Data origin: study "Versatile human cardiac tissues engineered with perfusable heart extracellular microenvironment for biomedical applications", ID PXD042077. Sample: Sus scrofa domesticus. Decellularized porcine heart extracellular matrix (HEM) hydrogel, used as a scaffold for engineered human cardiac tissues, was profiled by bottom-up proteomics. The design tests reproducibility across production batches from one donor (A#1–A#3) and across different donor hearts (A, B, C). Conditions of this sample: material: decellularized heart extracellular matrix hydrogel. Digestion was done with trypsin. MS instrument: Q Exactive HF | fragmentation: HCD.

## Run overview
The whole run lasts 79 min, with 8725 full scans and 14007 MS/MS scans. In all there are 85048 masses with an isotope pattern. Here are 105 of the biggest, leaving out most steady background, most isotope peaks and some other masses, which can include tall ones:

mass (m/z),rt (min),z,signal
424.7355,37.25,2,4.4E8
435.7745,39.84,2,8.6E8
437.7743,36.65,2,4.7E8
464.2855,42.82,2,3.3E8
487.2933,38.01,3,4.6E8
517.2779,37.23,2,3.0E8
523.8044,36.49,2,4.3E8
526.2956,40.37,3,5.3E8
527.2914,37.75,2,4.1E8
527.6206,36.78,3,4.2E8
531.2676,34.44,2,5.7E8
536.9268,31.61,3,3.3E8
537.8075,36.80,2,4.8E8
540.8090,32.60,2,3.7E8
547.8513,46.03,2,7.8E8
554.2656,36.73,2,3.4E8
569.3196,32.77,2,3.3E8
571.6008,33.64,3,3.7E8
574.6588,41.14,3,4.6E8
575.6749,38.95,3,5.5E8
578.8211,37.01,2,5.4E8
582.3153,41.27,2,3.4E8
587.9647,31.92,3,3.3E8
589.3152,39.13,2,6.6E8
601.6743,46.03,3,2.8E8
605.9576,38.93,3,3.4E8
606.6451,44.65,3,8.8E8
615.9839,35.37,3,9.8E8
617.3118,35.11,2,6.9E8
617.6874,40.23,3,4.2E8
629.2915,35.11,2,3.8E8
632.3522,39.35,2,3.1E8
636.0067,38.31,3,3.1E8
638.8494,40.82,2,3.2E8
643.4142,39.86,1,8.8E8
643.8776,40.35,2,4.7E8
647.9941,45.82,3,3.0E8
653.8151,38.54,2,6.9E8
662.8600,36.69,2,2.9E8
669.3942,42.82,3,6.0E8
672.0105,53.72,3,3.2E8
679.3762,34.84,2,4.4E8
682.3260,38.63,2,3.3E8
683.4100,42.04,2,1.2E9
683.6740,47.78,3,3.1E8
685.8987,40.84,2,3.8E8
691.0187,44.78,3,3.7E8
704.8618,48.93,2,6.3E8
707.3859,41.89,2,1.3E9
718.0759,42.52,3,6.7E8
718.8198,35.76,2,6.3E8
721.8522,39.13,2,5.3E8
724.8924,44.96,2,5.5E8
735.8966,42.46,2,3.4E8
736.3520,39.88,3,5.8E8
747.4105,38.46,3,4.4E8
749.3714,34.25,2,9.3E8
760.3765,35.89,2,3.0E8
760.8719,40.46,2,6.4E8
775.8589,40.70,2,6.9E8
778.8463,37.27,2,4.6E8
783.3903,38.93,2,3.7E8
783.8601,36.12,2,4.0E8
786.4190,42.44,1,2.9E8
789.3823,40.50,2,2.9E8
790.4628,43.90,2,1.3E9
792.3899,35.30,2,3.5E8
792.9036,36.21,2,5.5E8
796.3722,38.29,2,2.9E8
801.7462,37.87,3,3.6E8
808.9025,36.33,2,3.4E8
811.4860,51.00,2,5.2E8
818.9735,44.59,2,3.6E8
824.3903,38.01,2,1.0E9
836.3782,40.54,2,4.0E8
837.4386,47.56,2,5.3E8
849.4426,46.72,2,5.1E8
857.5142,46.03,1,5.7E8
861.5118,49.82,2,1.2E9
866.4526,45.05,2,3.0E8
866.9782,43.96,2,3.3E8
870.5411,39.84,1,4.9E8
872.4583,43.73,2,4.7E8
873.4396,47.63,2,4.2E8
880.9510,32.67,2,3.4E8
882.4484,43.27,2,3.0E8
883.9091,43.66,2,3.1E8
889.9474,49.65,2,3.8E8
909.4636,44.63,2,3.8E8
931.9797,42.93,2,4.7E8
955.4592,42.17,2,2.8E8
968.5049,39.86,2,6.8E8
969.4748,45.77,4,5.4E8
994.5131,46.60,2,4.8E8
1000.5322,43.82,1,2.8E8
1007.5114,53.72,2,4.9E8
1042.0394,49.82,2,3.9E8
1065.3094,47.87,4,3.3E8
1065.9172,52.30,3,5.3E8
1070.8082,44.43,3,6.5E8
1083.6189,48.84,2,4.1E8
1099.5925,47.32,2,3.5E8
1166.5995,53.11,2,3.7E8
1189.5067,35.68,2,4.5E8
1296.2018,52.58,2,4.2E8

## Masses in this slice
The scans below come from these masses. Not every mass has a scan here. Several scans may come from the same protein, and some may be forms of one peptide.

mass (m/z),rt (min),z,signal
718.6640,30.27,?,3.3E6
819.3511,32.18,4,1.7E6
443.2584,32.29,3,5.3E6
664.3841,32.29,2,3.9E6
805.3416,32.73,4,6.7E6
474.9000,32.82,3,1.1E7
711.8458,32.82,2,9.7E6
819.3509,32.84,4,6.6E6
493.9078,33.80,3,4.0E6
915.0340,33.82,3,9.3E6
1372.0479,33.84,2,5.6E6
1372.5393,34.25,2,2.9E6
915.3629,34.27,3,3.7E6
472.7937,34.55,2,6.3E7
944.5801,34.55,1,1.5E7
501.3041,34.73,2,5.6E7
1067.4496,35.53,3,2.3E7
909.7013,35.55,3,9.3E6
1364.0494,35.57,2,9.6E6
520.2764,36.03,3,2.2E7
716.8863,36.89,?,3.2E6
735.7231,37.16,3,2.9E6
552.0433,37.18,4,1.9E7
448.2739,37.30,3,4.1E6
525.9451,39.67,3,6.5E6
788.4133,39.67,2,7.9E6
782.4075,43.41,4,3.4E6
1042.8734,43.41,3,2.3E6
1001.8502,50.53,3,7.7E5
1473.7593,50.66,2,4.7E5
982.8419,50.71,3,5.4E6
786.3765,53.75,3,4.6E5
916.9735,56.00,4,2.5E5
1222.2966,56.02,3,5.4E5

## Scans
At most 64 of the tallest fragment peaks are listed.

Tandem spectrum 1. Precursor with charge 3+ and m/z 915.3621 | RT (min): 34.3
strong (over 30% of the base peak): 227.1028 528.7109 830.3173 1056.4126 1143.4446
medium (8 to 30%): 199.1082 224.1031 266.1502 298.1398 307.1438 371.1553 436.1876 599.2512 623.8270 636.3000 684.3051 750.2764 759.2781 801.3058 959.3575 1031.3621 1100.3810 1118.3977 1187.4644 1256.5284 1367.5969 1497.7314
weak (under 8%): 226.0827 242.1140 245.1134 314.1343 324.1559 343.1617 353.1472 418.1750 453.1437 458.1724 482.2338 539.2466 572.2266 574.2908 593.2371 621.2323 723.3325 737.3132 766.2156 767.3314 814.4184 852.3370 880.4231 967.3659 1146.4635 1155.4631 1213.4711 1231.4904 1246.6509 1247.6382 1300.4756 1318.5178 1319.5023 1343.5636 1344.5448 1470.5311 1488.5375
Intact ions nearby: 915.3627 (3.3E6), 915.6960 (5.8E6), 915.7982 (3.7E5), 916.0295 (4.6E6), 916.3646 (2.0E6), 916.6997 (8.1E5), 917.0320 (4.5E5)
What each peak is:
* 307.1438 = y2+
* 436.1876 = y3+
* 599.2512 = y4+
* 759.2781 = y5+
* 830.3173 = y6+
* 959.3575 = y7+
* 528.7109 = y8++
* 1143.4446 = y9+
* 572.2266 = y9++
* 1256.5284 = y10+
* 1343.5636 = y11+
* 1187.4644 = y21++
* 242.1140 = b3+
* 371.1553 = b4+
* 636.3000 = b7+
* 723.3325 = b8+
* 1488.5375 = b15+
* 418.1750 = y3-H2O+
* 1155.4631 = y21-CH4SO++
* 224.1031 = b3-H2O+
* 353.1472 = b4-H2O+
* 1470.5311 = b15-H2O+
* 343.1617 = a4+
* 199.1082 = internal PE-CO
* 227.1028 = internal PE
* 266.1502 = internal PPA
* 298.1398 = internal PEA
* 314.1343 = internal SPE
* 324.1559 = internal PEP
* 453.1437 = internal C(+57.02)YE
* 458.1724 = internal PEAC(+57.02)
* 539.2466 = internal PPASGE
* 621.2323 = internal PEAC(+57.02)Y
* 750.2764 = internal PEAC(+57.02)YE
Peptide call: GSPEPPASGEM(+15.99)DDN(+0.98)SLSPEAC(+57.02)YEC(+57.02)K
Estimated probability: 85%
Source protein: Fibrillin-1 (FBN1, Q9TV36)

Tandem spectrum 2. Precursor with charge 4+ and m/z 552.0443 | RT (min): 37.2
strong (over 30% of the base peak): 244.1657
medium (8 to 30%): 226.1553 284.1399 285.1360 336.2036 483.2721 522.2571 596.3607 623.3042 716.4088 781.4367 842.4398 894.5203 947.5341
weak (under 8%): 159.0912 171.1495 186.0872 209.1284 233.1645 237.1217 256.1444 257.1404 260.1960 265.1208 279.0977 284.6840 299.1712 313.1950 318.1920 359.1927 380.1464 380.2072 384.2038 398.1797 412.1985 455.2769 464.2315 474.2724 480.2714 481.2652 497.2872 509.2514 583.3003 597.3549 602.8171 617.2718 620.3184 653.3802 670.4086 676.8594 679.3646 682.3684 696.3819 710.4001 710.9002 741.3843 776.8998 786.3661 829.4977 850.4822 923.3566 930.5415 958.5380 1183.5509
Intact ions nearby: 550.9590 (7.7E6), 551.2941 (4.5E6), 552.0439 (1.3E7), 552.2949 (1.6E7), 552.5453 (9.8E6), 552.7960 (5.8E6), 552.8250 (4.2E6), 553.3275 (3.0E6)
What each peak is:
* 244.1657 = y2+
* 359.1927 = y3+
* 522.2571 = y4+
* 623.3042 = y5+
* 786.3661 = y6+
* 1183.5509 = y9+
* 776.8998 = y12++
* 336.2036 = b3+
* 483.2721 = b4+
* 596.3607 = b5+
* 653.3802 = b6+
* 781.4367 = b7+
* 894.5203 = b8+
* 710.4001 = b12++
* 226.1553 = y2-H2O+
* 318.1920 = b3-H2O+
* 171.1495 = a2+
* 455.2769 = a4+
* 186.0872 = internal GQ
* 237.1217 = internal YT-CO
* 256.1444 = internal PW-CO
* 257.1404 = internal HF-CO
* 265.1208 = internal YT
* 279.0977 = internal YD
* 284.1399 = internal PW
* 285.1360 = internal HF
* 299.1712 = internal LGQ
* 380.1464 = internal TYD
* 384.2038 = internal VHF
* 398.1797 = internal PWN
* 497.2872 = internal VHFL
* 159.0912 = immonium W
* 710.9002 = b12++ M+1
Peptide call: VVHFLGQIKPWNYTYDPK
Estimated probability: 99%
Source protein: glycogenin glucosyltransferase (A0A480PWJ1)

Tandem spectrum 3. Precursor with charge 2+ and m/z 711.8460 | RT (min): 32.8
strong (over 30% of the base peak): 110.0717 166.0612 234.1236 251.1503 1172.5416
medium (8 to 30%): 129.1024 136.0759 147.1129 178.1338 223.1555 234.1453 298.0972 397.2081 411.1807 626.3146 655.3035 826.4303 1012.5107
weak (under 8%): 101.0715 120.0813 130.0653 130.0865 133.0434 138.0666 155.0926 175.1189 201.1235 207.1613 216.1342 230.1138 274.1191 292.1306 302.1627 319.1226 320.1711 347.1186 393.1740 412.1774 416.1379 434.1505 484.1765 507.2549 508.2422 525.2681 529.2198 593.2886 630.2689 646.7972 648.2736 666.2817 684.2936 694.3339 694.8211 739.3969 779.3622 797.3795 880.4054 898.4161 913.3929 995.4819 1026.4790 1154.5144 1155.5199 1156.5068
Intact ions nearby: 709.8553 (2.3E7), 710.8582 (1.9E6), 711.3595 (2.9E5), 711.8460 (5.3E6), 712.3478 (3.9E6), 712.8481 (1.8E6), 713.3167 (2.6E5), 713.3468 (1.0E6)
What each peak is:
* 147.1129 = y1+
* 234.1453 = y2+
* 397.2081 = y3+
* 525.2681 = y4+
* 626.3146 = y5+
* 739.3969 = y6+
* 826.4303 = y7+
* 1012.5107 = y8+
* 1172.5416 = y9+
* 655.3035 = y10++
* 251.1503 = b2+
* 411.1807 = b3+
* 684.2936 = b5+
* 797.3795 = b6+
* 898.4161 = b7+
* 1026.4790 = b8+
* 129.1024 = y1-H2O+
* 130.0865 = y1-NH3+
* 216.1342 = y2-H2O+
* 507.2549 = y4-H2O+
* 508.2422 = y4-NH3+
* 995.4819 = y8-NH3+
* 1155.5199 = y9-NH3+
* 393.1740 = b3-H2O+
* 666.2817 = b5-H2O+
* 779.3622 = b6-H2O+
* 880.4054 = b7-H2O+
* 223.1555 = a2+
* 201.1235 = internal SL
* 230.1138 = internal TQ
* 274.1191 = internal WS
* 292.1306 = internal QY
* 298.0972 = internal HC(+57.02)
* 319.1226 = internal C(+57.02)W-CO
* 347.1186 = internal C(+57.02)W
* 416.1379 = internal C(+57.02)WS-H2O
* 434.1505 = internal C(+57.02)WS
* 484.1765 = internal HC(+57.02)W
* 101.0715 = immonium Q
* 110.0717 = immonium H
* 133.0434 = immonium C(cam)
* 136.0759 = immonium Y
Peptide call: LHC(+57.02)WSLTQYSK
Estimated probability: 99%
Source protein: glycogenin glucosyltransferase (A0A480PWJ1)

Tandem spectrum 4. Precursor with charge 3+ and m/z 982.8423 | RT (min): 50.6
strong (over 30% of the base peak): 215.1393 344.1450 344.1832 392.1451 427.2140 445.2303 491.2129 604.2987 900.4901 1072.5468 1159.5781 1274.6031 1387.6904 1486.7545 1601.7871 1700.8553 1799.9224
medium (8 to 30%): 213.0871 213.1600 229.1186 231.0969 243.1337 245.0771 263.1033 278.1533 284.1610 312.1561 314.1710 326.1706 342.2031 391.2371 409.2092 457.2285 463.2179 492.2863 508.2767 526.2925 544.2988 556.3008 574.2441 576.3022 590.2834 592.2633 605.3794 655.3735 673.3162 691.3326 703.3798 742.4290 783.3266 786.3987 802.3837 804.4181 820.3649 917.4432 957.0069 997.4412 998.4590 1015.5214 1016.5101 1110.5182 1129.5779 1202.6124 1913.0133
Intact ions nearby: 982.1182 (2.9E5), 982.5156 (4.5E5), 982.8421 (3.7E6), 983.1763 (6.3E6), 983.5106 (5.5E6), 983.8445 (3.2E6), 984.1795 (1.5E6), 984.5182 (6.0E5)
What each peak is:
* 278.1533 = y2+
* 391.2371 = y3+
* 492.2863 = y4+
* 742.4290 = y6+
* 900.4901 = y8+
* 1015.5214 = y9+
* 1072.5468 = y10+
* 1159.5781 = y11+
* 1274.6031 = y12+
* 1387.6904 = y13+
* 1486.7545 = y14+
* 1601.7871 = y15+
* 1700.8553 = y16+
* 1799.9224 = y17+
* 1913.0133 = y18+
* 957.0069 = y18++
* 215.1393 = b2+
* 344.1832 = b3+
* 445.2303 = b4+
* 544.2988 = b5+
* 326.1706 = b3-H2O+
* 526.2925 = b5-H2O+
* 1129.5779 = b10-H2O+
* 213.0871 = internal ET-H2O
* 213.1600 = internal VI
* 229.1186 = internal EV
* 231.0969 = internal ET
* 243.1337 = internal LE
* 245.0771 = internal DE
* 263.1033 = internal FD
* 314.1710 = internal VVD
* 342.2031 = internal EVI
* 344.1450 = internal DEV
* 392.1451 = internal FDE
* 457.2285 = internal DEVI
* 463.2179 = internal TVFD
* 491.2129 = internal VFDE
Peptide call: TLETVFDEVIVVDVLDSGDSAHLTLMK
Estimated probability: 99%
Source protein: glycogenin glucosyltransferase (A0A480PWJ1)

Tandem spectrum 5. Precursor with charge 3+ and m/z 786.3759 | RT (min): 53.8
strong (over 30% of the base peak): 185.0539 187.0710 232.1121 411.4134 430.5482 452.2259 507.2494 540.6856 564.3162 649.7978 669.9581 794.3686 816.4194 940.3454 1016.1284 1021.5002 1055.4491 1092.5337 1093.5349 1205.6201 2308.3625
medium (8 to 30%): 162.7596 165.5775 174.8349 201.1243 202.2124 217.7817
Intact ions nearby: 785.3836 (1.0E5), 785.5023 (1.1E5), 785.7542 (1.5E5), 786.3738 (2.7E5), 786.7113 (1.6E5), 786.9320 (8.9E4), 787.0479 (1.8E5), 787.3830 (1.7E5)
What each peak is:
* 564.3162 = y4+
* 794.3686 = y6+
* 1021.5002 = y8+
* 1092.5337 = y9+
* 1205.6201 = y10+
* 232.1121 = a2+
* 187.0710 = internal DA
* 1093.5349 = y9+ M+1
Peptide call: C(+57.02)VFMDADTLVLANIDDLFER
Estimated probability: 90%
Source protein: glycogenin glucosyltransferase (A0A480PWJ1)

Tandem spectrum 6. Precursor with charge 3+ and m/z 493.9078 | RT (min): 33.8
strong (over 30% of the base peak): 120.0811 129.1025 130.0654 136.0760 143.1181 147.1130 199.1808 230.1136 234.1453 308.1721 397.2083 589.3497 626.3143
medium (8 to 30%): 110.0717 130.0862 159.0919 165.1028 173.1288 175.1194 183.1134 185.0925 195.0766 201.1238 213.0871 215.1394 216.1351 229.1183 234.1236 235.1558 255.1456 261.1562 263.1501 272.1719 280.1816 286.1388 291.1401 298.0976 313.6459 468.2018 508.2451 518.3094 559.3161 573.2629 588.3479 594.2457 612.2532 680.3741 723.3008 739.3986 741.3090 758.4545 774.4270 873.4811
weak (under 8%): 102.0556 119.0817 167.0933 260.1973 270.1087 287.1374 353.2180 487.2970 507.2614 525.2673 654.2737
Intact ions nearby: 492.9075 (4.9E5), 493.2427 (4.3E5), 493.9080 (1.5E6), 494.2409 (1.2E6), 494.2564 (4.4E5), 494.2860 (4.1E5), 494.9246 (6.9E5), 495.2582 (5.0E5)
What each peak is:
* 147.1130 = y1+
* 234.1453 = y2+
* 397.2083 = y3+
* 525.2673 = y4+
* 626.3143 = y5+
* 739.3986 = y6+
* 308.1721 = b2+
* 468.2018 = b3+
* 741.3090 = b5+
* 129.1025 = y1-H2O+
* 130.0862 = y1-NH3+
* 216.1351 = y2-H2O+
* 507.2614 = y4-H2O+
* 508.2451 = y4-NH3+
* 723.3008 = b5-H2O+
* 143.1181 = a1+
* 110.0717 = immonium H
* 136.0760 = immonium Y
* 159.0919 = immonium W
Peptide call: (+57.02)-LHC(+57.02)WSLTQYSK
Estimated probability: 40%
Competing matches: LH(+57.02)C(+57.02)WSLTQYSK [30%]
Same sequence; the site is what is uncertain.
Source protein: glycogenin glucosyltransferase (A0A480PWJ1), if the peptide is right

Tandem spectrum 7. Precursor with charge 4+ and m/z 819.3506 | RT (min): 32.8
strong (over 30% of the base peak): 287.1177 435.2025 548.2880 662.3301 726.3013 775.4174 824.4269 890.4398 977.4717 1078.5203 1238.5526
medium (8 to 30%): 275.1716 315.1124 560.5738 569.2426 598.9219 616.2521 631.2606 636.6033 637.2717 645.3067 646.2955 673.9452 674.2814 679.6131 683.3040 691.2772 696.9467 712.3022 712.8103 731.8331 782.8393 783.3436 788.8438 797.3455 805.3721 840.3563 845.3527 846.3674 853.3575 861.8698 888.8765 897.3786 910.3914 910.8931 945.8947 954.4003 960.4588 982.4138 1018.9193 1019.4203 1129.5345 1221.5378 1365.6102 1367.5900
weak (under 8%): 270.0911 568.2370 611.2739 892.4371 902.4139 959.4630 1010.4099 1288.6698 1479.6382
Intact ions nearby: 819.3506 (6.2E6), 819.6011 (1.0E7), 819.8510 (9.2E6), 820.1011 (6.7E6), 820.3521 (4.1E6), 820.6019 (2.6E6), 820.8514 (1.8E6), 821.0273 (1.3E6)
What each peak is:
* 275.1716 = y3+
* 435.2025 = y4+
* 548.2880 = y5+
* 662.3301 = y6+
* 775.4174 = y7+
* 890.4398 = y8+
* 977.4717 = y9+
* 1078.5203 = y10+
* 1238.5526 = y11+
* 1367.5900 = y12+
* 315.1124 = b2+
* 616.2521 = b5+
* 982.4138 = b8+
* 726.3013 = b12++
* 782.8393 = b13++
* 840.3563 = b14++
* 560.5738 = b14+++
* 897.3786 = b15++
* 954.4003 = b16++
* 636.6033 = b16+++
* 1018.9193 = b17++
* 679.6131 = b17+++
* 645.3067 = y6-NH3+
* 959.4630 = y9-H2O+
* 1019.4203 = y18-NH3++
* 945.8947 = b16-NH3++
* 1010.4099 = b17-NH3++
* 287.1177 = a2+
* 783.3436 = b13++ M+1
* 960.4588 = y9-H2O+ M+1
Peptide call: (+57.02)-C(+57.02)PPGFTQHHTAC(+57.02)IDNNEC(+57.02)TSDINLC(+57.02)GAK
Estimated probability: 65%
Source protein: Fibrillin-1 (FBN1, Q9TV36), if the peptide is right

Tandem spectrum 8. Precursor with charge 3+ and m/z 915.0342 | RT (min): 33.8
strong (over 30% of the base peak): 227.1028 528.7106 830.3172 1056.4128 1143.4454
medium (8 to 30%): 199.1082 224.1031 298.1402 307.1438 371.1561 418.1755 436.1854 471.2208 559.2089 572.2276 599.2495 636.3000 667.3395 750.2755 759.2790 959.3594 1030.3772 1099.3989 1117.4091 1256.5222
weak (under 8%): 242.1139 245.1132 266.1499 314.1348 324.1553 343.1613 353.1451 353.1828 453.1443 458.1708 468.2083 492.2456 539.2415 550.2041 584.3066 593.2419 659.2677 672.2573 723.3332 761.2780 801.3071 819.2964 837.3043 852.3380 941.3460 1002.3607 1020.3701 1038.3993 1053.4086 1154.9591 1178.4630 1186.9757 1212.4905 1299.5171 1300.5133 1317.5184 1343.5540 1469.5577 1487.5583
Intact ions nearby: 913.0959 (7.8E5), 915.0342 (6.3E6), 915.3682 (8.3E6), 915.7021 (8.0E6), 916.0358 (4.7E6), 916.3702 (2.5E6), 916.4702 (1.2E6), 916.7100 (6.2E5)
Compared with scan 1, the neutral mass is about 0.98 Da lighter. Recurring here: that scan's y5+, y6+, y7+, y8++, y9+, y9++, y10+ and y11+. Moved by the same mass, divided by the ion's charge: scan 1's b15+ to 1487.5583, y21++ to 1186.9757.
What each peak is:
* 307.1438 = y2+
* 436.1854 = y3+
* 599.2495 = y4+
* 759.2790 = y5+
* 830.3172 = y6+
* 959.3594 = y7+
* 528.7106 = y8++
* 1143.4454 = y9+
* 572.2276 = y9++
* 1256.5222 = y10+
* 1343.5540 = y11+
* 1186.9757 = y21++
* 242.1139 = b3+
* 371.1561 = b4+
* 468.2083 = b5+
* 636.3000 = b7+
* 723.3332 = b8+
* 1487.5583 = b15+
* 418.1755 = y3-H2O+
* 941.3460 = y7-H2O+
* 1002.3607 = y17-NH3++
* 1178.4630 = y21-NH3++
* 224.1031 = b3-H2O+
* 353.1451 = b4-H2O+
* 1469.5577 = b15-H2O+
* 343.1613 = a4+
* 199.1082 = internal PE-CO
* 227.1028 = internal PE
* 266.1499 = internal PPA
* 298.1402 = internal PEA
* 314.1348 = internal SPE
* 324.1553 = internal PEP
* 353.1828 = internal PPAS
* 453.1443 = internal C(+57.02)YE
* 458.1708 = internal PEAC(+57.02)
* 492.2456 = internal PEPPA
* 750.2755 = internal PEAC(+57.02)YE
Peptide call: GSPEPPASGEM(+15.99)DDNSLSPEAC(+57.02)YEC(+57.02)K
Estimated probability: 99%
Source protein: Fibrillin-1 (FBN1, Q9TV36)

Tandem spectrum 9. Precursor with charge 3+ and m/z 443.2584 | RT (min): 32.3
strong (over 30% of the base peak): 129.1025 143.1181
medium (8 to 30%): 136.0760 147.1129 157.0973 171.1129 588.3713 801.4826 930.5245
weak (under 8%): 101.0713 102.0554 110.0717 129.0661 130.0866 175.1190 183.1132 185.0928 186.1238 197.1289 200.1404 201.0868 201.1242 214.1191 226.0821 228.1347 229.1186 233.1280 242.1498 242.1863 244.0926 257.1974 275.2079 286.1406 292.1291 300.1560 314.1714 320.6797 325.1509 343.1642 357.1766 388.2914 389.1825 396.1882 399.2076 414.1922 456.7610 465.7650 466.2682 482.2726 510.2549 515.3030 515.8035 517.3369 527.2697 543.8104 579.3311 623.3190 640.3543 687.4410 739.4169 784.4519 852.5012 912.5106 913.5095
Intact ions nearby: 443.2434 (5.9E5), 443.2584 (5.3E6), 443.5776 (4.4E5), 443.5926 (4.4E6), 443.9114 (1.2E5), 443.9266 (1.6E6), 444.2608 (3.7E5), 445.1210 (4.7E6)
What each peak is:
* 147.1129 = y1+
* 275.2079 = y2+
* 388.2914 = y3+
* 517.3369 = y4+
* 588.3713 = y5+
* 687.4410 = y6+
* 801.4826 = y7+
* 930.5245 = y8+
* 465.7650 = y8++
* 515.3030 = y9++
* 543.8104 = y10++
* 579.3311 = y11++
* 171.1129 = b2+
* 242.1498 = b3+
* 129.1025 = y1-H2O+
* 130.0866 = y1-NH3+
* 257.1974 = y2-H2O+
* 784.4519 = y7-NH3+
* 912.5106 = y8-H2O+
* 456.7610 = y8-H2O++
* 623.3190 = b7-H2O+
* 143.1181 = a2+
* 101.0713 = internal AG-CO
* 129.0661 = internal AG
* 157.0973 = internal GV
* 186.1238 = internal NV-CO
* 201.0868 = internal AE
* 201.1242 = internal VE-CO
* 214.1191 = internal NV
* 226.0821 = internal EN-H2O
* 228.1347 = internal AGV
* 229.1186 = internal VE
* 242.1863 = internal LK
* 244.0926 = internal EN
* 286.1406 = internal GVE
* 300.1560 = internal VAE
* 314.1714 = internal AEL
* 325.1509 = internal VEN-H2O
* 343.1642 = internal VEN
* 357.1766 = internal AGVE
* 102.0554 = immonium E
* 515.8035 = y9++ M+1
Peptide call: GLAGVENVAELKK
Estimated probability: 99%
Source protein: Alpha-1,4 glucan phosphorylase (A0A8D2C2H4)

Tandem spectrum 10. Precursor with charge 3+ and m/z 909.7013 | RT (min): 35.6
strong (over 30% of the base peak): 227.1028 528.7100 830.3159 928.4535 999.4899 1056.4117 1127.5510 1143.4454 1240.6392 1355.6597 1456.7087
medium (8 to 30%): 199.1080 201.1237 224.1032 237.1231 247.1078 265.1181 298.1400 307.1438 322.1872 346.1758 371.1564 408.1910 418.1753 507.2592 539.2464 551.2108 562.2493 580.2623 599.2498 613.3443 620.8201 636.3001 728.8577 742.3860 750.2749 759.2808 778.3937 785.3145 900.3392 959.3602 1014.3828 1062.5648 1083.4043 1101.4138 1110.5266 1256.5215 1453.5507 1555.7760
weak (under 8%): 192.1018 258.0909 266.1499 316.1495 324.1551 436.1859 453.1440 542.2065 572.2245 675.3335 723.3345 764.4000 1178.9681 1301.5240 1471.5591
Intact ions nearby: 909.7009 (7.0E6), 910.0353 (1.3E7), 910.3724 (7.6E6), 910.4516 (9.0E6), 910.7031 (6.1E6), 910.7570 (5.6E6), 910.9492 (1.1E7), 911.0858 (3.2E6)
Compared with scan 8, the neutral mass is about 16.00 Da lighter. Recurring here: that scan's y4+, y5+, y6+, y7+, y8++, y9+, y9++ and y10+. Shifted by that mass, divided by the ion's charge: scan 8's b15+ to 1471.5591, y21++ to 1178.9681.
What each peak is:
* 307.1438 = y2+
* 436.1859 = y3+
* 599.2498 = y4+
* 759.2808 = y5+
* 830.3159 = y6+
* 959.3602 = y7+
* 1056.4117 = y8+
* 528.7100 = y8++
* 1143.4454 = y9+
* 572.2245 = y9++
* 1256.5215 = y10+
* 1178.9681 = y21++
* 371.1564 = b4+
* 636.3001 = b7+
* 723.3345 = b8+
* 1471.5591 = b15+
* 418.1753 = y3-H2O+
* 224.1032 = b3-H2O+
* 1453.5507 = b15-H2O+
* 266.1499 = internal PPA
* 298.1400 = internal PEA
* 324.1551 = internal PEP
* 453.1440 = internal C(+57.02)YE
* 539.2464 = internal PPASGE
* 750.2749 = internal PEAC(+57.02)YE
Peptide call: GSPEPPASGEMDDNSLSPEAC(+57.02)YEC(+57.02)K
Estimated probability: 99%
Source protein: Fibrillin-1 (FBN1, Q9TV36)

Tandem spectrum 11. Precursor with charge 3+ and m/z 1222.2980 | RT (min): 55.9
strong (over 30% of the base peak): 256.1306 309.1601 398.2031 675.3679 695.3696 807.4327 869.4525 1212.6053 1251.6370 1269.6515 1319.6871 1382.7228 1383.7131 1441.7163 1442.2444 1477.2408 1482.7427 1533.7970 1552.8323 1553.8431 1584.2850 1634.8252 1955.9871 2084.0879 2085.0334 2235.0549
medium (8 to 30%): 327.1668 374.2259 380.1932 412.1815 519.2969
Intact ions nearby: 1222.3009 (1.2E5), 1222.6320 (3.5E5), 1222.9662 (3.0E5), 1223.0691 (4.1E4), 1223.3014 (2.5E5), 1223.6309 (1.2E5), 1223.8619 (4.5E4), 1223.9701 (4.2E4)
What each peak is:
* 675.3679 = y7+
* 1269.6515 = y12+
* 1382.7228 = y13+
* 1552.8323 = y15+
* 1319.6871 = y26++
* 1383.7131 = y28++
* 256.1306 = b3+
* 327.1668 = b4+
* 398.2031 = b5+
* 1482.7427 = b17+
* 1251.6370 = y12-H2O+
* 309.1601 = b4-H2O+
* 380.1932 = b5-H2O+
* 695.3696 = b8-H2O+
* 1553.8431 = y15+ M+1
Peptide call: TGPAATTLADGAAAEALVESSEVAVIGFFKDVESAAAK
Estimated probability: 90%
Source protein: Protein disulfide-isomerase (P4HB, A0A8D1DZH8)

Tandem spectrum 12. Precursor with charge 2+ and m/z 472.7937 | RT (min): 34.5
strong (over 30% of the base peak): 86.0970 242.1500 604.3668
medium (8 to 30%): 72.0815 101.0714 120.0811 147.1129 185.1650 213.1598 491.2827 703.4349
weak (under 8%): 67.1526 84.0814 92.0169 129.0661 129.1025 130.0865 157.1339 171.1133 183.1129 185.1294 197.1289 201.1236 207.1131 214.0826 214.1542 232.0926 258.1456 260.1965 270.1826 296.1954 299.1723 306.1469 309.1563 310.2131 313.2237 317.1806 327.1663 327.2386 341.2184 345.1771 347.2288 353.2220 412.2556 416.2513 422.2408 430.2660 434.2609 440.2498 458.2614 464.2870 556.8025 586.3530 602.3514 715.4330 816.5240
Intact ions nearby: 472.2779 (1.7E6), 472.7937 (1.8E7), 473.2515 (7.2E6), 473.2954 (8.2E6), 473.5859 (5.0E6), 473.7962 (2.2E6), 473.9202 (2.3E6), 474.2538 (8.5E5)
What each peak is:
* 147.1129 = y1+
* 260.1965 = y2+
* 347.2288 = y3+
* 434.2609 = y4+
* 491.2827 = y5+
* 604.3668 = y6+
* 703.4349 = y7+
* 816.5240 = y8+
* 129.0661 = b2+
* 242.1500 = b3+
* 341.2184 = b4+
* 129.1025 = y1-H2O+
* 130.0865 = y1-NH3+
* 416.2513 = y4-H2O+
* 586.3530 = y6-H2O+
* 101.0714 = a2+
* 214.1542 = a3+
* 313.2237 = a4+
* 157.1339 = internal AL-CO
* 171.1133 = internal LG
* 183.1129 = internal SL-H2O
* 185.1294 = internal AL
* 185.1650 = internal LV-CO
* 201.1236 = internal SL
* 213.1598 = internal LV
* 214.0826 = internal GSS-H2O
* 232.0926 = internal GSS
* 258.1456 = internal LGS
* 270.1826 = internal VLG
* 345.1771 = internal LGSS
* 72.0815 = immonium V
* 84.0814 = immonium K-NH3
* 86.0970 = immonium L/I
Peptide call: GALVLGSSLK
Estimated probability: 99%
Source protein: glycogenin glucosyltransferase (A0A480PWJ1)

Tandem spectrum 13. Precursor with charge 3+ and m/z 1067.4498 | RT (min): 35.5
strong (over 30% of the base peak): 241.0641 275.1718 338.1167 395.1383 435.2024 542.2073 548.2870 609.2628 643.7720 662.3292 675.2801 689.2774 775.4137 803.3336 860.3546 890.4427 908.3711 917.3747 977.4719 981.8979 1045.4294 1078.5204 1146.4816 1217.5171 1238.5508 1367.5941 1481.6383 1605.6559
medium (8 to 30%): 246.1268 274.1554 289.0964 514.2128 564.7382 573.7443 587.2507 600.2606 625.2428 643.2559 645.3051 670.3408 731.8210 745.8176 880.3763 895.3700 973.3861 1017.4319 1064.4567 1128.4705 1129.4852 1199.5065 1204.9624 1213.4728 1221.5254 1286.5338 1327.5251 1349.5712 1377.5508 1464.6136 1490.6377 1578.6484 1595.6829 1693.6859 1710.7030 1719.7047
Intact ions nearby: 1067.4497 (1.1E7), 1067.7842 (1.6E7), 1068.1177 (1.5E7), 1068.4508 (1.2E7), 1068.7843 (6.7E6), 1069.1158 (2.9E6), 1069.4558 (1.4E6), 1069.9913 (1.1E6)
What each peak is:
* 275.1718 = y3+
* 435.2024 = y4+
* 548.2870 = y5+
* 662.3292 = y6+
* 775.4137 = y7+
* 890.4427 = y8+
* 977.4719 = y9+
* 1078.5204 = y10+
* 1238.5508 = y11+
* 1367.5941 = y12+
* 1481.6383 = y13+
* 1595.6829 = y14+
* 1710.7030 = y15+
* 241.0641 = b2+
* 338.1167 = b3+
* 395.1383 = b4+
* 542.2073 = b5+
* 643.2559 = b6+
* 908.3711 = b8+
* 1045.4294 = b9+
* 1146.4816 = b10+
* 573.7443 = b10++
* 1217.5171 = b11+
* 609.2628 = b11++
* 1377.5508 = b12+
* 689.2774 = b12++
* 1490.6377 = b13+
* 745.8176 = b13++
* 1605.6559 = b14+
* 803.3336 = b14++
* 1719.7047 = b15+
* 860.3546 = b15++
* 917.3747 = b16++
* 981.8979 = b17++
* 1213.4728 = b21++
* 645.3051 = y6-NH3+
* 1221.5254 = y11-NH3+
* 1464.6136 = y13-NH3+
* 1578.6484 = y14-NH3+
* 1693.6859 = y15-NH3+
* 625.2428 = b6-H2O+
* 514.2128 = b9-H2O++
* 1128.4705 = b10-H2O+
* 564.7382 = b10-H2O++
* 1199.5065 = b11-H2O+
* 600.2606 = b11-H2O++
* 973.3861 = b17-NH3++
* 1204.9624 = b21-NH3++
* 880.3763 = a8+
* 1017.4319 = a9+
* 289.0964 = internal C(+57.02)GA
Peptide call: C(+39.99)PPGFTQHHTAC(+57.02)IDNNEC(+57.02)TSDINLC(+57.02)GAK
Estimated probability: 75%
Source protein: Fibrillin-1 (FBN1, Q9TV36), if the peptide is right

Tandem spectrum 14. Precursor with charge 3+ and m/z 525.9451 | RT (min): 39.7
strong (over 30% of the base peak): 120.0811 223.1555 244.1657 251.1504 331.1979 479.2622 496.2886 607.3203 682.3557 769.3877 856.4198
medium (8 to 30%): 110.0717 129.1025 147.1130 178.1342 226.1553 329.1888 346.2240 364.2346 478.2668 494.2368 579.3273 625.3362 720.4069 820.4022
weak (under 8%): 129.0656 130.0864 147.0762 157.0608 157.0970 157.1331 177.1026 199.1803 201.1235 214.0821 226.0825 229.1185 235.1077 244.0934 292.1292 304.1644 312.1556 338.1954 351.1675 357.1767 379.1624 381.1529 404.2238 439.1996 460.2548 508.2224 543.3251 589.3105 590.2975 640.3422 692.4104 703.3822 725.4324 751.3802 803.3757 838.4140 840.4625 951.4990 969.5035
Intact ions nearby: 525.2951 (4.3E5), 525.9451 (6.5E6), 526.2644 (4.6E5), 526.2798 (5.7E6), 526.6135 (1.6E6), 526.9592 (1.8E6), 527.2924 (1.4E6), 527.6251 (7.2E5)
What each peak is:
* 147.1130 = y1+
* 244.1657 = y2+
* 331.1979 = y3+
* 478.2668 = y4+
* 625.3362 = y5+
* 682.3557 = y6+
* 769.3877 = y7+
* 856.4198 = y8+
* 969.5035 = y9+
* 251.1504 = b2+
* 364.2346 = b3+
* 479.2622 = b4+
* 607.3203 = b5+
* 304.1644 = b5++
* 720.4069 = b6+
* 404.2238 = b7++
* 951.4990 = b9+
* 129.1025 = y1-H2O+
* 130.0864 = y1-NH3+
* 226.1553 = y2-H2O+
* 157.0970 = y3-H2O++
* 460.2548 = y4-H2O+
* 751.3802 = y7-H2O+
* 838.4140 = y8-H2O+
* 346.2240 = b3-H2O+
* 589.3105 = b5-H2O+
* 590.2975 = b5-NH3+
* 703.3822 = b6-NH3+
* 223.1555 = a2+
* 579.3273 = a5+
* 692.4104 = a6+
* 201.1235 = internal LS
* 229.1185 = internal ID
* 235.1077 = internal FS
* 244.0934 = internal DQ
* 292.1292 = internal SGF
* 357.1767 = internal IDQ
* 379.1624 = internal SSGF
* 439.1996 = internal SGFF
* 110.0717 = immonium H
* 120.0811 = immonium F
Peptide call: HIIDQLSSGFFSPK
Estimated probability: 99%
Source protein: Alpha-1,4 glucan phosphorylase (A0A8D2C2H4)

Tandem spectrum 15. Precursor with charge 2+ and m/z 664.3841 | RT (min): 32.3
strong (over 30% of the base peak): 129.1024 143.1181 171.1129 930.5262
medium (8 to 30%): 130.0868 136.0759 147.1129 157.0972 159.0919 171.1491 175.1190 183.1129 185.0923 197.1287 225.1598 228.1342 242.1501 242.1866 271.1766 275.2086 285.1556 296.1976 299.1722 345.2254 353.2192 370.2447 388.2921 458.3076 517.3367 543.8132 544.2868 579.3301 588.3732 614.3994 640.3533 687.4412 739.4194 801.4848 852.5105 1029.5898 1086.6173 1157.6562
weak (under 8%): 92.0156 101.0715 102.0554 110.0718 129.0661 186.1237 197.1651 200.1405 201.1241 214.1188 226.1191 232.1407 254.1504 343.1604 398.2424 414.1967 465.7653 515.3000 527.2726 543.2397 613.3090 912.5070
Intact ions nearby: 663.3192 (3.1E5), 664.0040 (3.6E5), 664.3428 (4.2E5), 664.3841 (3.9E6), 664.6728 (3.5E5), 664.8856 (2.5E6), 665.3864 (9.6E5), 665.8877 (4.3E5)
The same neutral mass as scan 9, in a different charge state and at about the same time. Recurring here: scan 9's y5+, y6+, y7+, y8+, y8++, y9++, y10++ and y11++.
What each peak is:
* 147.1129 = y1+
* 275.2086 = y2+
* 388.2921 = y3+
* 517.3367 = y4+
* 588.3732 = y5+
* 687.4412 = y6+
* 801.4848 = y7+
* 930.5262 = y8+
* 465.7653 = y8++
* 1029.5898 = y9+
* 515.3000 = y9++
* 1086.6173 = y10+
* 543.8132 = y10++
* 1157.6562 = y11+
* 579.3301 = y11++
* 171.1129 = b2+
* 242.1501 = b3+
* 299.1722 = b4+
* 398.2424 = b5+
* 129.1024 = y1-H2O+
* 130.0868 = y1-NH3+
* 912.5070 = y8-H2O+
* 143.1181 = a2+
* 271.1766 = a4+
* 370.2447 = a5+
* 101.0715 = internal AG-CO
* 129.0661 = internal AG
* 157.0972 = internal GV
* 186.1237 = internal NV-CO
* 214.1188 = internal NV
* 228.1342 = internal AGV
* 242.1866 = internal LK
* 285.1556 = internal NVA
* 343.1604 = internal VEN
* 414.1967 = internal ENVA
* 102.0554 = immonium E
Peptide call: GLAGVENVAELKK
Estimated probability: 99%
Source protein: Alpha-1,4 glucan phosphorylase (A0A8D2C2H4)

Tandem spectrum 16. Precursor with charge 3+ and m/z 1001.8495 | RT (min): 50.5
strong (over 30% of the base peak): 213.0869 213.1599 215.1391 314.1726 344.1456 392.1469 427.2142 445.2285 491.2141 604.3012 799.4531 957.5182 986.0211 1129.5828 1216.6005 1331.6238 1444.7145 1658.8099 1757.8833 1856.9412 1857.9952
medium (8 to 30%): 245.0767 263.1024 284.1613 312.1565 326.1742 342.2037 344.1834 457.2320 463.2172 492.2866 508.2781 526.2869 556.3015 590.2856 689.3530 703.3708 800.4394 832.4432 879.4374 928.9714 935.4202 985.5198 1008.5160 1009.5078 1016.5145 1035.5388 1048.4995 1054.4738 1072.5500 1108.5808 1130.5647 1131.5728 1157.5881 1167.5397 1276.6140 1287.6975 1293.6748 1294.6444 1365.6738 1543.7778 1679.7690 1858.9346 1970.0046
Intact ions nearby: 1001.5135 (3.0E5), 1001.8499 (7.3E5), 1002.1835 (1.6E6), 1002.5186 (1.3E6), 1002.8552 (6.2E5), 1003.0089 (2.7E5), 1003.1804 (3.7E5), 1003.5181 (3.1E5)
Compared with scan 4, this peptide measures about 57.02 Da heavier. Recurring here: that scan's b2+, b3+, b4+ and y4+. Shifted by that mass: that scan's y6+ to 799.4531, y8+ to 957.5182, y9+ to 1072.5500, y10+ to 1129.5828, y11+ to 1216.6005.
What each peak is:
* 492.2866 = y4+
* 799.4531 = y6+
* 957.5182 = y8+
* 1072.5500 = y9+
* 1129.5828 = y10+
* 1216.6005 = y11+
* 1331.6238 = y12+
* 1444.7145 = y13+
* 1543.7778 = y14+
* 1658.8099 = y15+
* 1757.8833 = y16+
* 879.4374 = y16++
* 1856.9412 = y17+
* 928.9714 = y17++
* 1970.0046 = y18+
* 985.5198 = y18++
* 215.1391 = b2+
* 344.1834 = b3+
* 445.2285 = b4+
* 326.1742 = b3-H2O+
* 427.2142 = b4-H2O+
* 526.2869 = b5-H2O+
* 213.1599 = internal VI
* 245.0767 = internal DE
* 263.1024 = internal FD
* 314.1726 = internal VVD
* 342.2037 = internal EVI
* 344.1456 = internal DEV
* 392.1469 = internal FDE
* 457.2320 = internal DEVI
* 463.2172 = internal TVFD
* 491.2141 = internal VFDE
* 986.0211 = y18++ M+1
Peptide call: TLETVFDEVIVVDVLDSGDSAH(+57.02)LTLMK
Estimated probability: 70%
Source protein: glycogenin glucosyltransferase (A0A480PWJ1), if the peptide is right

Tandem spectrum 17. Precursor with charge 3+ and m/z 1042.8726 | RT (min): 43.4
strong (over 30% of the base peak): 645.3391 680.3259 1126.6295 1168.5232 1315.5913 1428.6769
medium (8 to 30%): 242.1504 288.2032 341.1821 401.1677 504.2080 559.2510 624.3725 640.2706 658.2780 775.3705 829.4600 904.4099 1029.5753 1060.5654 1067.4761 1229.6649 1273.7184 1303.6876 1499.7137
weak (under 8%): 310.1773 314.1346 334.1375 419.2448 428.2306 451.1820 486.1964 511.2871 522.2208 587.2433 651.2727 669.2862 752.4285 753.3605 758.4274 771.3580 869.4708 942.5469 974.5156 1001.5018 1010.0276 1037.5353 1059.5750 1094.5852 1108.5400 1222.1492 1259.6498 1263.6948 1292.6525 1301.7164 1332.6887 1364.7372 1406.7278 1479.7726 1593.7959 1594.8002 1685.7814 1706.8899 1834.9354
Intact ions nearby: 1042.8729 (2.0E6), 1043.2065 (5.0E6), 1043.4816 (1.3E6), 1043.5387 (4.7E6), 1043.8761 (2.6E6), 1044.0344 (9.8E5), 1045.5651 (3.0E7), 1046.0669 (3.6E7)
What each peak is:
* 419.2448 = y3+
* 645.3391 = y5+
* 758.4274 = y6+
* 829.4600 = y7+
* 942.5469 = y8+
* 1029.5753 = y9+
* 1126.6295 = y10+
* 1263.6948 = y11+
* 1364.7372 = y12+
* 1479.7726 = y13+
* 1593.7959 = y14+
* 1706.8899 = y15+
* 1834.9354 = y16+
* 974.5156 = y17++
* 1010.0276 = y18++
* 1059.5750 = y19++
* 1229.6649 = y22++
* 451.1820 = b4+
* 522.2208 = b5+
* 669.2862 = b6+
* 1108.5400 = b10+
* 1292.6525 = b12+
* 504.2080 = b5-H2O+
* 651.2727 = b6-H2O+
* 334.1375 = internal FDA
* 341.1821 = internal PDK
* 511.2871 = internal PDKVA
* 624.3725 = internal PDKVAI
* 1594.8002 = y14+ M+1
Peptide call: TSFDAFPDKVAIQLNDTHPSLAIPELMR
Estimated probability: 99%
Source protein: Alpha-1,4 glucan phosphorylase (A0A8D2C2H4)

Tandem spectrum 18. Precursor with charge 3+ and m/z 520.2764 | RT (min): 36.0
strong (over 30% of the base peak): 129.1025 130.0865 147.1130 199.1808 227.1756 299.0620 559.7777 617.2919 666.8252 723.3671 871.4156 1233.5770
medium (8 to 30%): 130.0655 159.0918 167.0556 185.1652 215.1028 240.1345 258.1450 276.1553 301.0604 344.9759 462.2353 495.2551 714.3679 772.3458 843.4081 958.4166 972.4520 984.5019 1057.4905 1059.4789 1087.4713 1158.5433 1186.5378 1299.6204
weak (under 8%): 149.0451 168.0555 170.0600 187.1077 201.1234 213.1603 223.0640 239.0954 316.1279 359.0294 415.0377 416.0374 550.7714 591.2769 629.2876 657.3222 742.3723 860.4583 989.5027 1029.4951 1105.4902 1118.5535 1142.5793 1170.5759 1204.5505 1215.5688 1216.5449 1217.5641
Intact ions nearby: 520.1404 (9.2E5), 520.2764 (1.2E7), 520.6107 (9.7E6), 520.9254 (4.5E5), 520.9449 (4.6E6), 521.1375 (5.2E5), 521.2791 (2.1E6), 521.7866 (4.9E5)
What each peak is:
* 147.1130 = y1+
* 276.1553 = y2+
* 462.2353 = y3+
* 591.2769 = y4+
* 860.4583 = y6+
* 989.5027 = y7+
* 495.2551 = y7++
* 1118.5535 = y8+
* 559.7777 = y8++
* 1233.5770 = y9+
* 617.2919 = y9++
* 666.8252 = y10++
* 723.3671 = y11++
* 227.1756 = b2+
* 129.1025 = y1-H2O+
* 130.0865 = y1-NH3+
* 258.1450 = y2-H2O+
* 550.7714 = y8-H2O++
* 1215.5688 = y9-H2O+
* 1216.5449 = y9-NH3+
* 714.3679 = y11-H2O++
* 199.1808 = a2+
* 185.1652 = internal LV-CO
* 187.1077 = internal VD-CO
* 213.1603 = internal LV
* 215.1028 = internal VD
* 316.1279 = internal EW
* 159.0918 = immonium W
Peptide call: ILVDEERLEWEK
Estimated probability: 99%
Source protein: Alpha-1,4 glucan phosphorylase (A0A8D2C2H4)

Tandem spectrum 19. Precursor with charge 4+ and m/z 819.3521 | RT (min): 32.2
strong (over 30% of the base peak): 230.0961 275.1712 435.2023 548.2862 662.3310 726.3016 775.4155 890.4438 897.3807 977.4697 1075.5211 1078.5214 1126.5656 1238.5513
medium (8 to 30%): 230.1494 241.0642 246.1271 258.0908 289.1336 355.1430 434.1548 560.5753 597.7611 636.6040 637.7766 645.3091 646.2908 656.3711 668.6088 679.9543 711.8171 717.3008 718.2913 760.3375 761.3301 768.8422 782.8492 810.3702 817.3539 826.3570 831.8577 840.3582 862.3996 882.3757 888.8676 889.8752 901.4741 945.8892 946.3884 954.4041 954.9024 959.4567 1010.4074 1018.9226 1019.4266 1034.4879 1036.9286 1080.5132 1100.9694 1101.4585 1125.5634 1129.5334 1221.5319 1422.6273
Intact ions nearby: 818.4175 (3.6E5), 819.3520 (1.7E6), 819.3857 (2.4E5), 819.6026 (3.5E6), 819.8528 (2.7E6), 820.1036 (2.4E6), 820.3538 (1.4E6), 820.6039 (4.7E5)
What each peak is:
* 275.1712 = y3+
* 435.2023 = y4+
* 548.2862 = y5+
* 662.3310 = y6+
* 775.4155 = y7+
* 890.4438 = y8+
* 977.4697 = y9+
* 1078.5214 = y10+
* 1238.5513 = y11+
* 258.0908 = b2+
* 355.1430 = b3+
* 646.2908 = b11++
* 726.3016 = b12++
* 782.8492 = b13++
* 840.3582 = b14++
* 560.5753 = b14+++
* 897.3807 = b15++
* 954.4041 = b16++
* 636.6040 = b16+++
* 1018.9226 = b17++
* 645.3091 = y6-NH3+
* 959.4567 = y9-H2O+
* 1221.5319 = y11-NH3+
* 1019.4266 = y18-NH3++
* 637.7766 = b11-NH3++
* 717.3008 = b12-H2O++
* 888.8676 = b15-NH3++
* 945.8892 = b16-NH3++
* 1010.4074 = b17-NH3++
* 230.0961 = a2+
* 946.3884 = b16-NH3++ M+1
* 954.9024 = b16++ M+1
Peptide call: C(+57.02)PPGFTQHH(+57.02)TAC(+57.02)IDNNEC(+57.02)TSDINLC(+57.02)GAK
Estimated probability: 30%
Competing matches: C(+57.02)PPGFTQH(+57.02)HTAC(+57.02)IDNNEC(+57.02)TSDINLC(+57.02)GAK [30%]
Same sequence; the site is what is uncertain.
Source protein: Fibrillin-1 (FBN1, Q9TV36), if the peptide is right

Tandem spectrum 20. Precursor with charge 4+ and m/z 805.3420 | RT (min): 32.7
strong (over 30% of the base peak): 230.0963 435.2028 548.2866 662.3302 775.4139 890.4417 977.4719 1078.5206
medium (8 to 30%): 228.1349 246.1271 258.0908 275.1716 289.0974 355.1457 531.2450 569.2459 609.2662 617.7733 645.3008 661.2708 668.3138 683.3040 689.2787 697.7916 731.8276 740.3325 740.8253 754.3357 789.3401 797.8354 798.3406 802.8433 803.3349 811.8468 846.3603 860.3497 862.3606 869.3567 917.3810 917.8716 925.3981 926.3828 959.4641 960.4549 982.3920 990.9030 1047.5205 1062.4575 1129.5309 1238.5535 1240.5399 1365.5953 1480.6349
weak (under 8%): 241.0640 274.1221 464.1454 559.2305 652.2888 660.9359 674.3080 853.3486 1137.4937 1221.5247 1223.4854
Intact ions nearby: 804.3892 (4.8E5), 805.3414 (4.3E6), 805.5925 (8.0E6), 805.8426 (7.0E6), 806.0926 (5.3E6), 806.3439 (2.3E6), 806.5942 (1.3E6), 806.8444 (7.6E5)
What each peak is:
* 275.1716 = y3+
* 435.2028 = y4+
* 548.2866 = y5+
* 662.3302 = y6+
* 775.4139 = y7+
* 890.4417 = y8+
* 977.4719 = y9+
* 1078.5206 = y10+
* 1238.5535 = y11+
* 258.0908 = b2+
* 355.1457 = b3+
* 559.2305 = b5+
* 925.3981 = b8+
* 1062.4575 = b9+
* 617.7733 = b11++
* 697.7916 = b12++
* 754.3357 = b13++
* 811.8468 = b14++
* 869.3567 = b15++
* 926.3828 = b16++
* 990.9030 = b17++
* 660.9359 = b17+++
* 645.3008 = y6-NH3+
* 959.4641 = y9-H2O+
* 960.4549 = y9-NH3+
* 1221.5247 = y11-NH3+
* 609.2662 = b11-NH3++
* 689.2787 = b12-NH3++
* 802.8433 = b14-H2O++
* 803.3349 = b14-NH3++
* 860.3497 = b15-H2O++
* 917.3810 = b16-H2O++
* 917.8716 = b16-NH3++
* 982.3920 = b17-NH3++
* 230.0963 = a2+
* 228.1349 = internal IN
* 246.1271 = internal C(+57.02)I-CO
* 274.1221 = internal C(+57.02)I
* 289.0974 = internal C(+57.02)GA
* 464.1454 = internal C(+57.02)TSD
* 668.3138 = internal PGFTQH
* 661.2708 = b17+++ M+1
Peptide call: C(+57.02)PPGFTQHHTAC(+57.02)IDN(+0.98)NEC(+57.02)TSDINLC(+57.02)GAK
Estimated probability: 90%
Competing matches: C(+57.02)PPGFTQHHTAC(+57.02)IDNN(+0.98)EC(+57.02)TSDINLC(+57.02)GAK [5%]
Same sequence; the site is what is uncertain.
Source protein: Fibrillin-1 (FBN1, Q9TV36)

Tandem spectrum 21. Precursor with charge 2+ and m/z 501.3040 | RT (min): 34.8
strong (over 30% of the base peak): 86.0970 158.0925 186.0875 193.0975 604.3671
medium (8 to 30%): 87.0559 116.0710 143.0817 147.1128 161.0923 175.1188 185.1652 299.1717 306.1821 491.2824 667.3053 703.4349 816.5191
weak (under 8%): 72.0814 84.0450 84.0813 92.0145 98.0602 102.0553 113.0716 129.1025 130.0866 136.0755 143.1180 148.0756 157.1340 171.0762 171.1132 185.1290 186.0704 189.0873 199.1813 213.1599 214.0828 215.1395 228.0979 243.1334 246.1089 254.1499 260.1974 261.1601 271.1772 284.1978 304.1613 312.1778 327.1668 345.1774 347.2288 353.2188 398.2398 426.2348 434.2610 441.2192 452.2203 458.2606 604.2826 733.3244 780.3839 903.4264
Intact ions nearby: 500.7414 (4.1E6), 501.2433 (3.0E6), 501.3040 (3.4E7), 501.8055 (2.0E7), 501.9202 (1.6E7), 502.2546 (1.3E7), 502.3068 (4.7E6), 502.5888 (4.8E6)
Relative to scan 12, the neutral mass is about 57.02 Da heavier. Shared peaks include scan 12's y1+, y2+, y3+, y4+, y5+, y6+, y7+ and y8+. Shifted by that mass: that scan's b2+ to 186.0875, b3+ to 299.1717, b4+ to 398.2398.
What each peak is:
* 147.1128 = y1+
* 260.1974 = y2+
* 347.2288 = y3+
* 434.2610 = y4+
* 491.2824 = y5+
* 604.3671 = y6+
* 703.4349 = y7+
* 816.5191 = y8+
* 186.0875 = b2+
* 299.1717 = b3+
* 398.2398 = b4+
* 129.1025 = y1-H2O+
* 130.0866 = y1-NH3+
* 87.0559 = a1+
* 158.0925 = a2+
* 271.1772 = a3+
* 143.1180 = internal LG-CO
* 157.1340 = internal AL-CO
* 171.1132 = internal LG
* 185.1290 = internal AL
* 185.1652 = internal LV-CO
* 213.1599 = internal LV
* 284.1978 = internal ALV
* 345.1774 = internal LGSS
* 72.0814 = immonium V
* 84.0813 = immonium K-NH3
* 86.0970 = immonium L/I
Peptide call: (+57.02)-GALVLGSSLK
Estimated probability: 70%
Source protein: glycogenin glucosyltransferase (A0A480PWJ1), if the peptide is right

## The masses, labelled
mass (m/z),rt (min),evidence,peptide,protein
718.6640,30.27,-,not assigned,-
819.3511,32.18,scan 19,C(+57.02)PPGFTQHH(+57.02)TAC(+57.02)IDNNEC(+57.02)TSDINLC(+57.02)GAK (only a guess),"FBN1, if the peptide is right"
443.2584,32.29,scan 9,GLAGVENVAELKK,"Alpha-1,4 glucan phosphorylase (A0A8D2C2H4)"
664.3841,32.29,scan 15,GLAGVENVAELKK,"Alpha-1,4 glucan phosphorylase (A0A8D2C2H4)"
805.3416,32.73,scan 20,C(+57.02)PPGFTQHHTAC(+57.02)IDN(+0.98)NEC(+57.02)TSDINLC(+57.02)GAK (site uncertain),FBN1
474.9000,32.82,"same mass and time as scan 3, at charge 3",LHC(+57.02)WSLTQYSK,glycogenin glucosyltransferase (A0A480PWJ1)
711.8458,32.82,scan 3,LHC(+57.02)WSLTQYSK,glycogenin glucosyltransferase (A0A480PWJ1)
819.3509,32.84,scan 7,(+57.02)-C(+57.02)PPGFTQHHTAC(+57.02)IDNNEC(+57.02)TSDINLC(+57.02)GAK (uncertain),"FBN1, if the peptide is right"
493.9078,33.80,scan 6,(+57.02)-LHC(+57.02)WSLTQYSK (only a guess),"glycogenin glucosyltransferase (A0A480PWJ1), if the peptide is right"
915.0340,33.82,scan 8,GSPEPPASGEM(+15.99)DDNSLSPEAC(+57.02)YEC(+57.02)K,FBN1
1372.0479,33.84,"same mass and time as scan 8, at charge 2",GSPEPPASGEM(+15.99)DDNSLSPEAC(+57.02)YEC(+57.02)K,FBN1
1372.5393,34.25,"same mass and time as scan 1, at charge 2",GSPEPPASGEM(+15.99)DDN(+0.98)SLSPEAC(+57.02)YEC(+57.02)K,FBN1
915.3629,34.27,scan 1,GSPEPPASGEM(+15.99)DDN(+0.98)SLSPEAC(+57.02)YEC(+57.02)K,FBN1
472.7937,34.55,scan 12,GALVLGSSLK,glycogenin glucosyltransferase (A0A480PWJ1)
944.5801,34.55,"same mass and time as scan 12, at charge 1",GALVLGSSLK,glycogenin glucosyltransferase (A0A480PWJ1)
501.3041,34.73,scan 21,(+57.02)-GALVLGSSLK (uncertain),"glycogenin glucosyltransferase (A0A480PWJ1), if the peptide is right"
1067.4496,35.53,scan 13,C(+39.99)PPGFTQHHTAC(+57.02)IDNNEC(+57.02)TSDINLC(+57.02)GAK (uncertain),"FBN1, if the peptide is right"
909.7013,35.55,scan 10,GSPEPPASGEMDDNSLSPEAC(+57.02)YEC(+57.02)K,FBN1
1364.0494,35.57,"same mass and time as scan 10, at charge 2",GSPEPPASGEMDDNSLSPEAC(+57.02)YEC(+57.02)K,FBN1
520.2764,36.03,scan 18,ILVDEERLEWEK,"Alpha-1,4 glucan phosphorylase (A0A8D2C2H4)"
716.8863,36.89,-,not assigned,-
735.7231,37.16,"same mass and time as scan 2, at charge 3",VVHFLGQIKPWNYTYDPK,glycogenin glucosyltransferase (A0A480PWJ1)
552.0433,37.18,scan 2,VVHFLGQIKPWNYTYDPK,glycogenin glucosyltransferase (A0A480PWJ1)
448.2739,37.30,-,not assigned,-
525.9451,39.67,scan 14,HIIDQLSSGFFSPK,"Alpha-1,4 glucan phosphorylase (A0A8D2C2H4)"
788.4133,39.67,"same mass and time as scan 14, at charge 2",HIIDQLSSGFFSPK,"Alpha-1,4 glucan phosphorylase (A0A8D2C2H4)"
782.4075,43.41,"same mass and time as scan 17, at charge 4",TSFDAFPDKVAIQLNDTHPSLAIPELMR,"Alpha-1,4 glucan phosphorylase (A0A8D2C2H4)"
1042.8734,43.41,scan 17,TSFDAFPDKVAIQLNDTHPSLAIPELMR,"Alpha-1,4 glucan phosphorylase (A0A8D2C2H4)"
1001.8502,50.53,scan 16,TLETVFDEVIVVDVLDSGDSAH(+57.02)LTLMK (uncertain),"glycogenin glucosyltransferase (A0A480PWJ1), if the peptide is right"
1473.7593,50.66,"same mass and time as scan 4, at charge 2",TLETVFDEVIVVDVLDSGDSAHLTLMK,glycogenin glucosyltransferase (A0A480PWJ1)
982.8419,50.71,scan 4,TLETVFDEVIVVDVLDSGDSAHLTLMK,glycogenin glucosyltransferase (A0A480PWJ1)
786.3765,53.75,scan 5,C(+57.02)VFMDADTLVLANIDDLFER,glycogenin glucosyltransferase (A0A480PWJ1)
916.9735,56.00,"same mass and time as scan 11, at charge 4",TGPAATTLADGAAAEALVESSEVAVIGFFKDVESAAAK,P4HB
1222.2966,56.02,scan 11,TGPAATTLADGAAAEALVESSEVAVIGFFKDVESAAAK,P4HB

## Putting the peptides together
- Scans 1, 8, 10 and 20: 2 peptides of Fibrillin-1 (FBN1, Q9TV36). These scans cover residues 2511-2538 and 2695-2719 of its 2871 residues. Scans 7, 13 and 19 may belong here too.
- Scans 2, 3, 4, 5 and 12: 5 peptides of glycogenin glucosyltransferase (A0A480PWJ1). These scans cover residues 18-27, 50-76, 87-117 and 210-227 of its 350 residues. Scans 6, 16 and 21 may belong here too.
- Scans 9, 14, 15, 17 and 18: 4 peptides of Alpha-1,4 glucan phosphorylase (A0A8D2C2H4). These scans cover residues 545-557, 852-891 and 1268-1281 of its 1369 residues.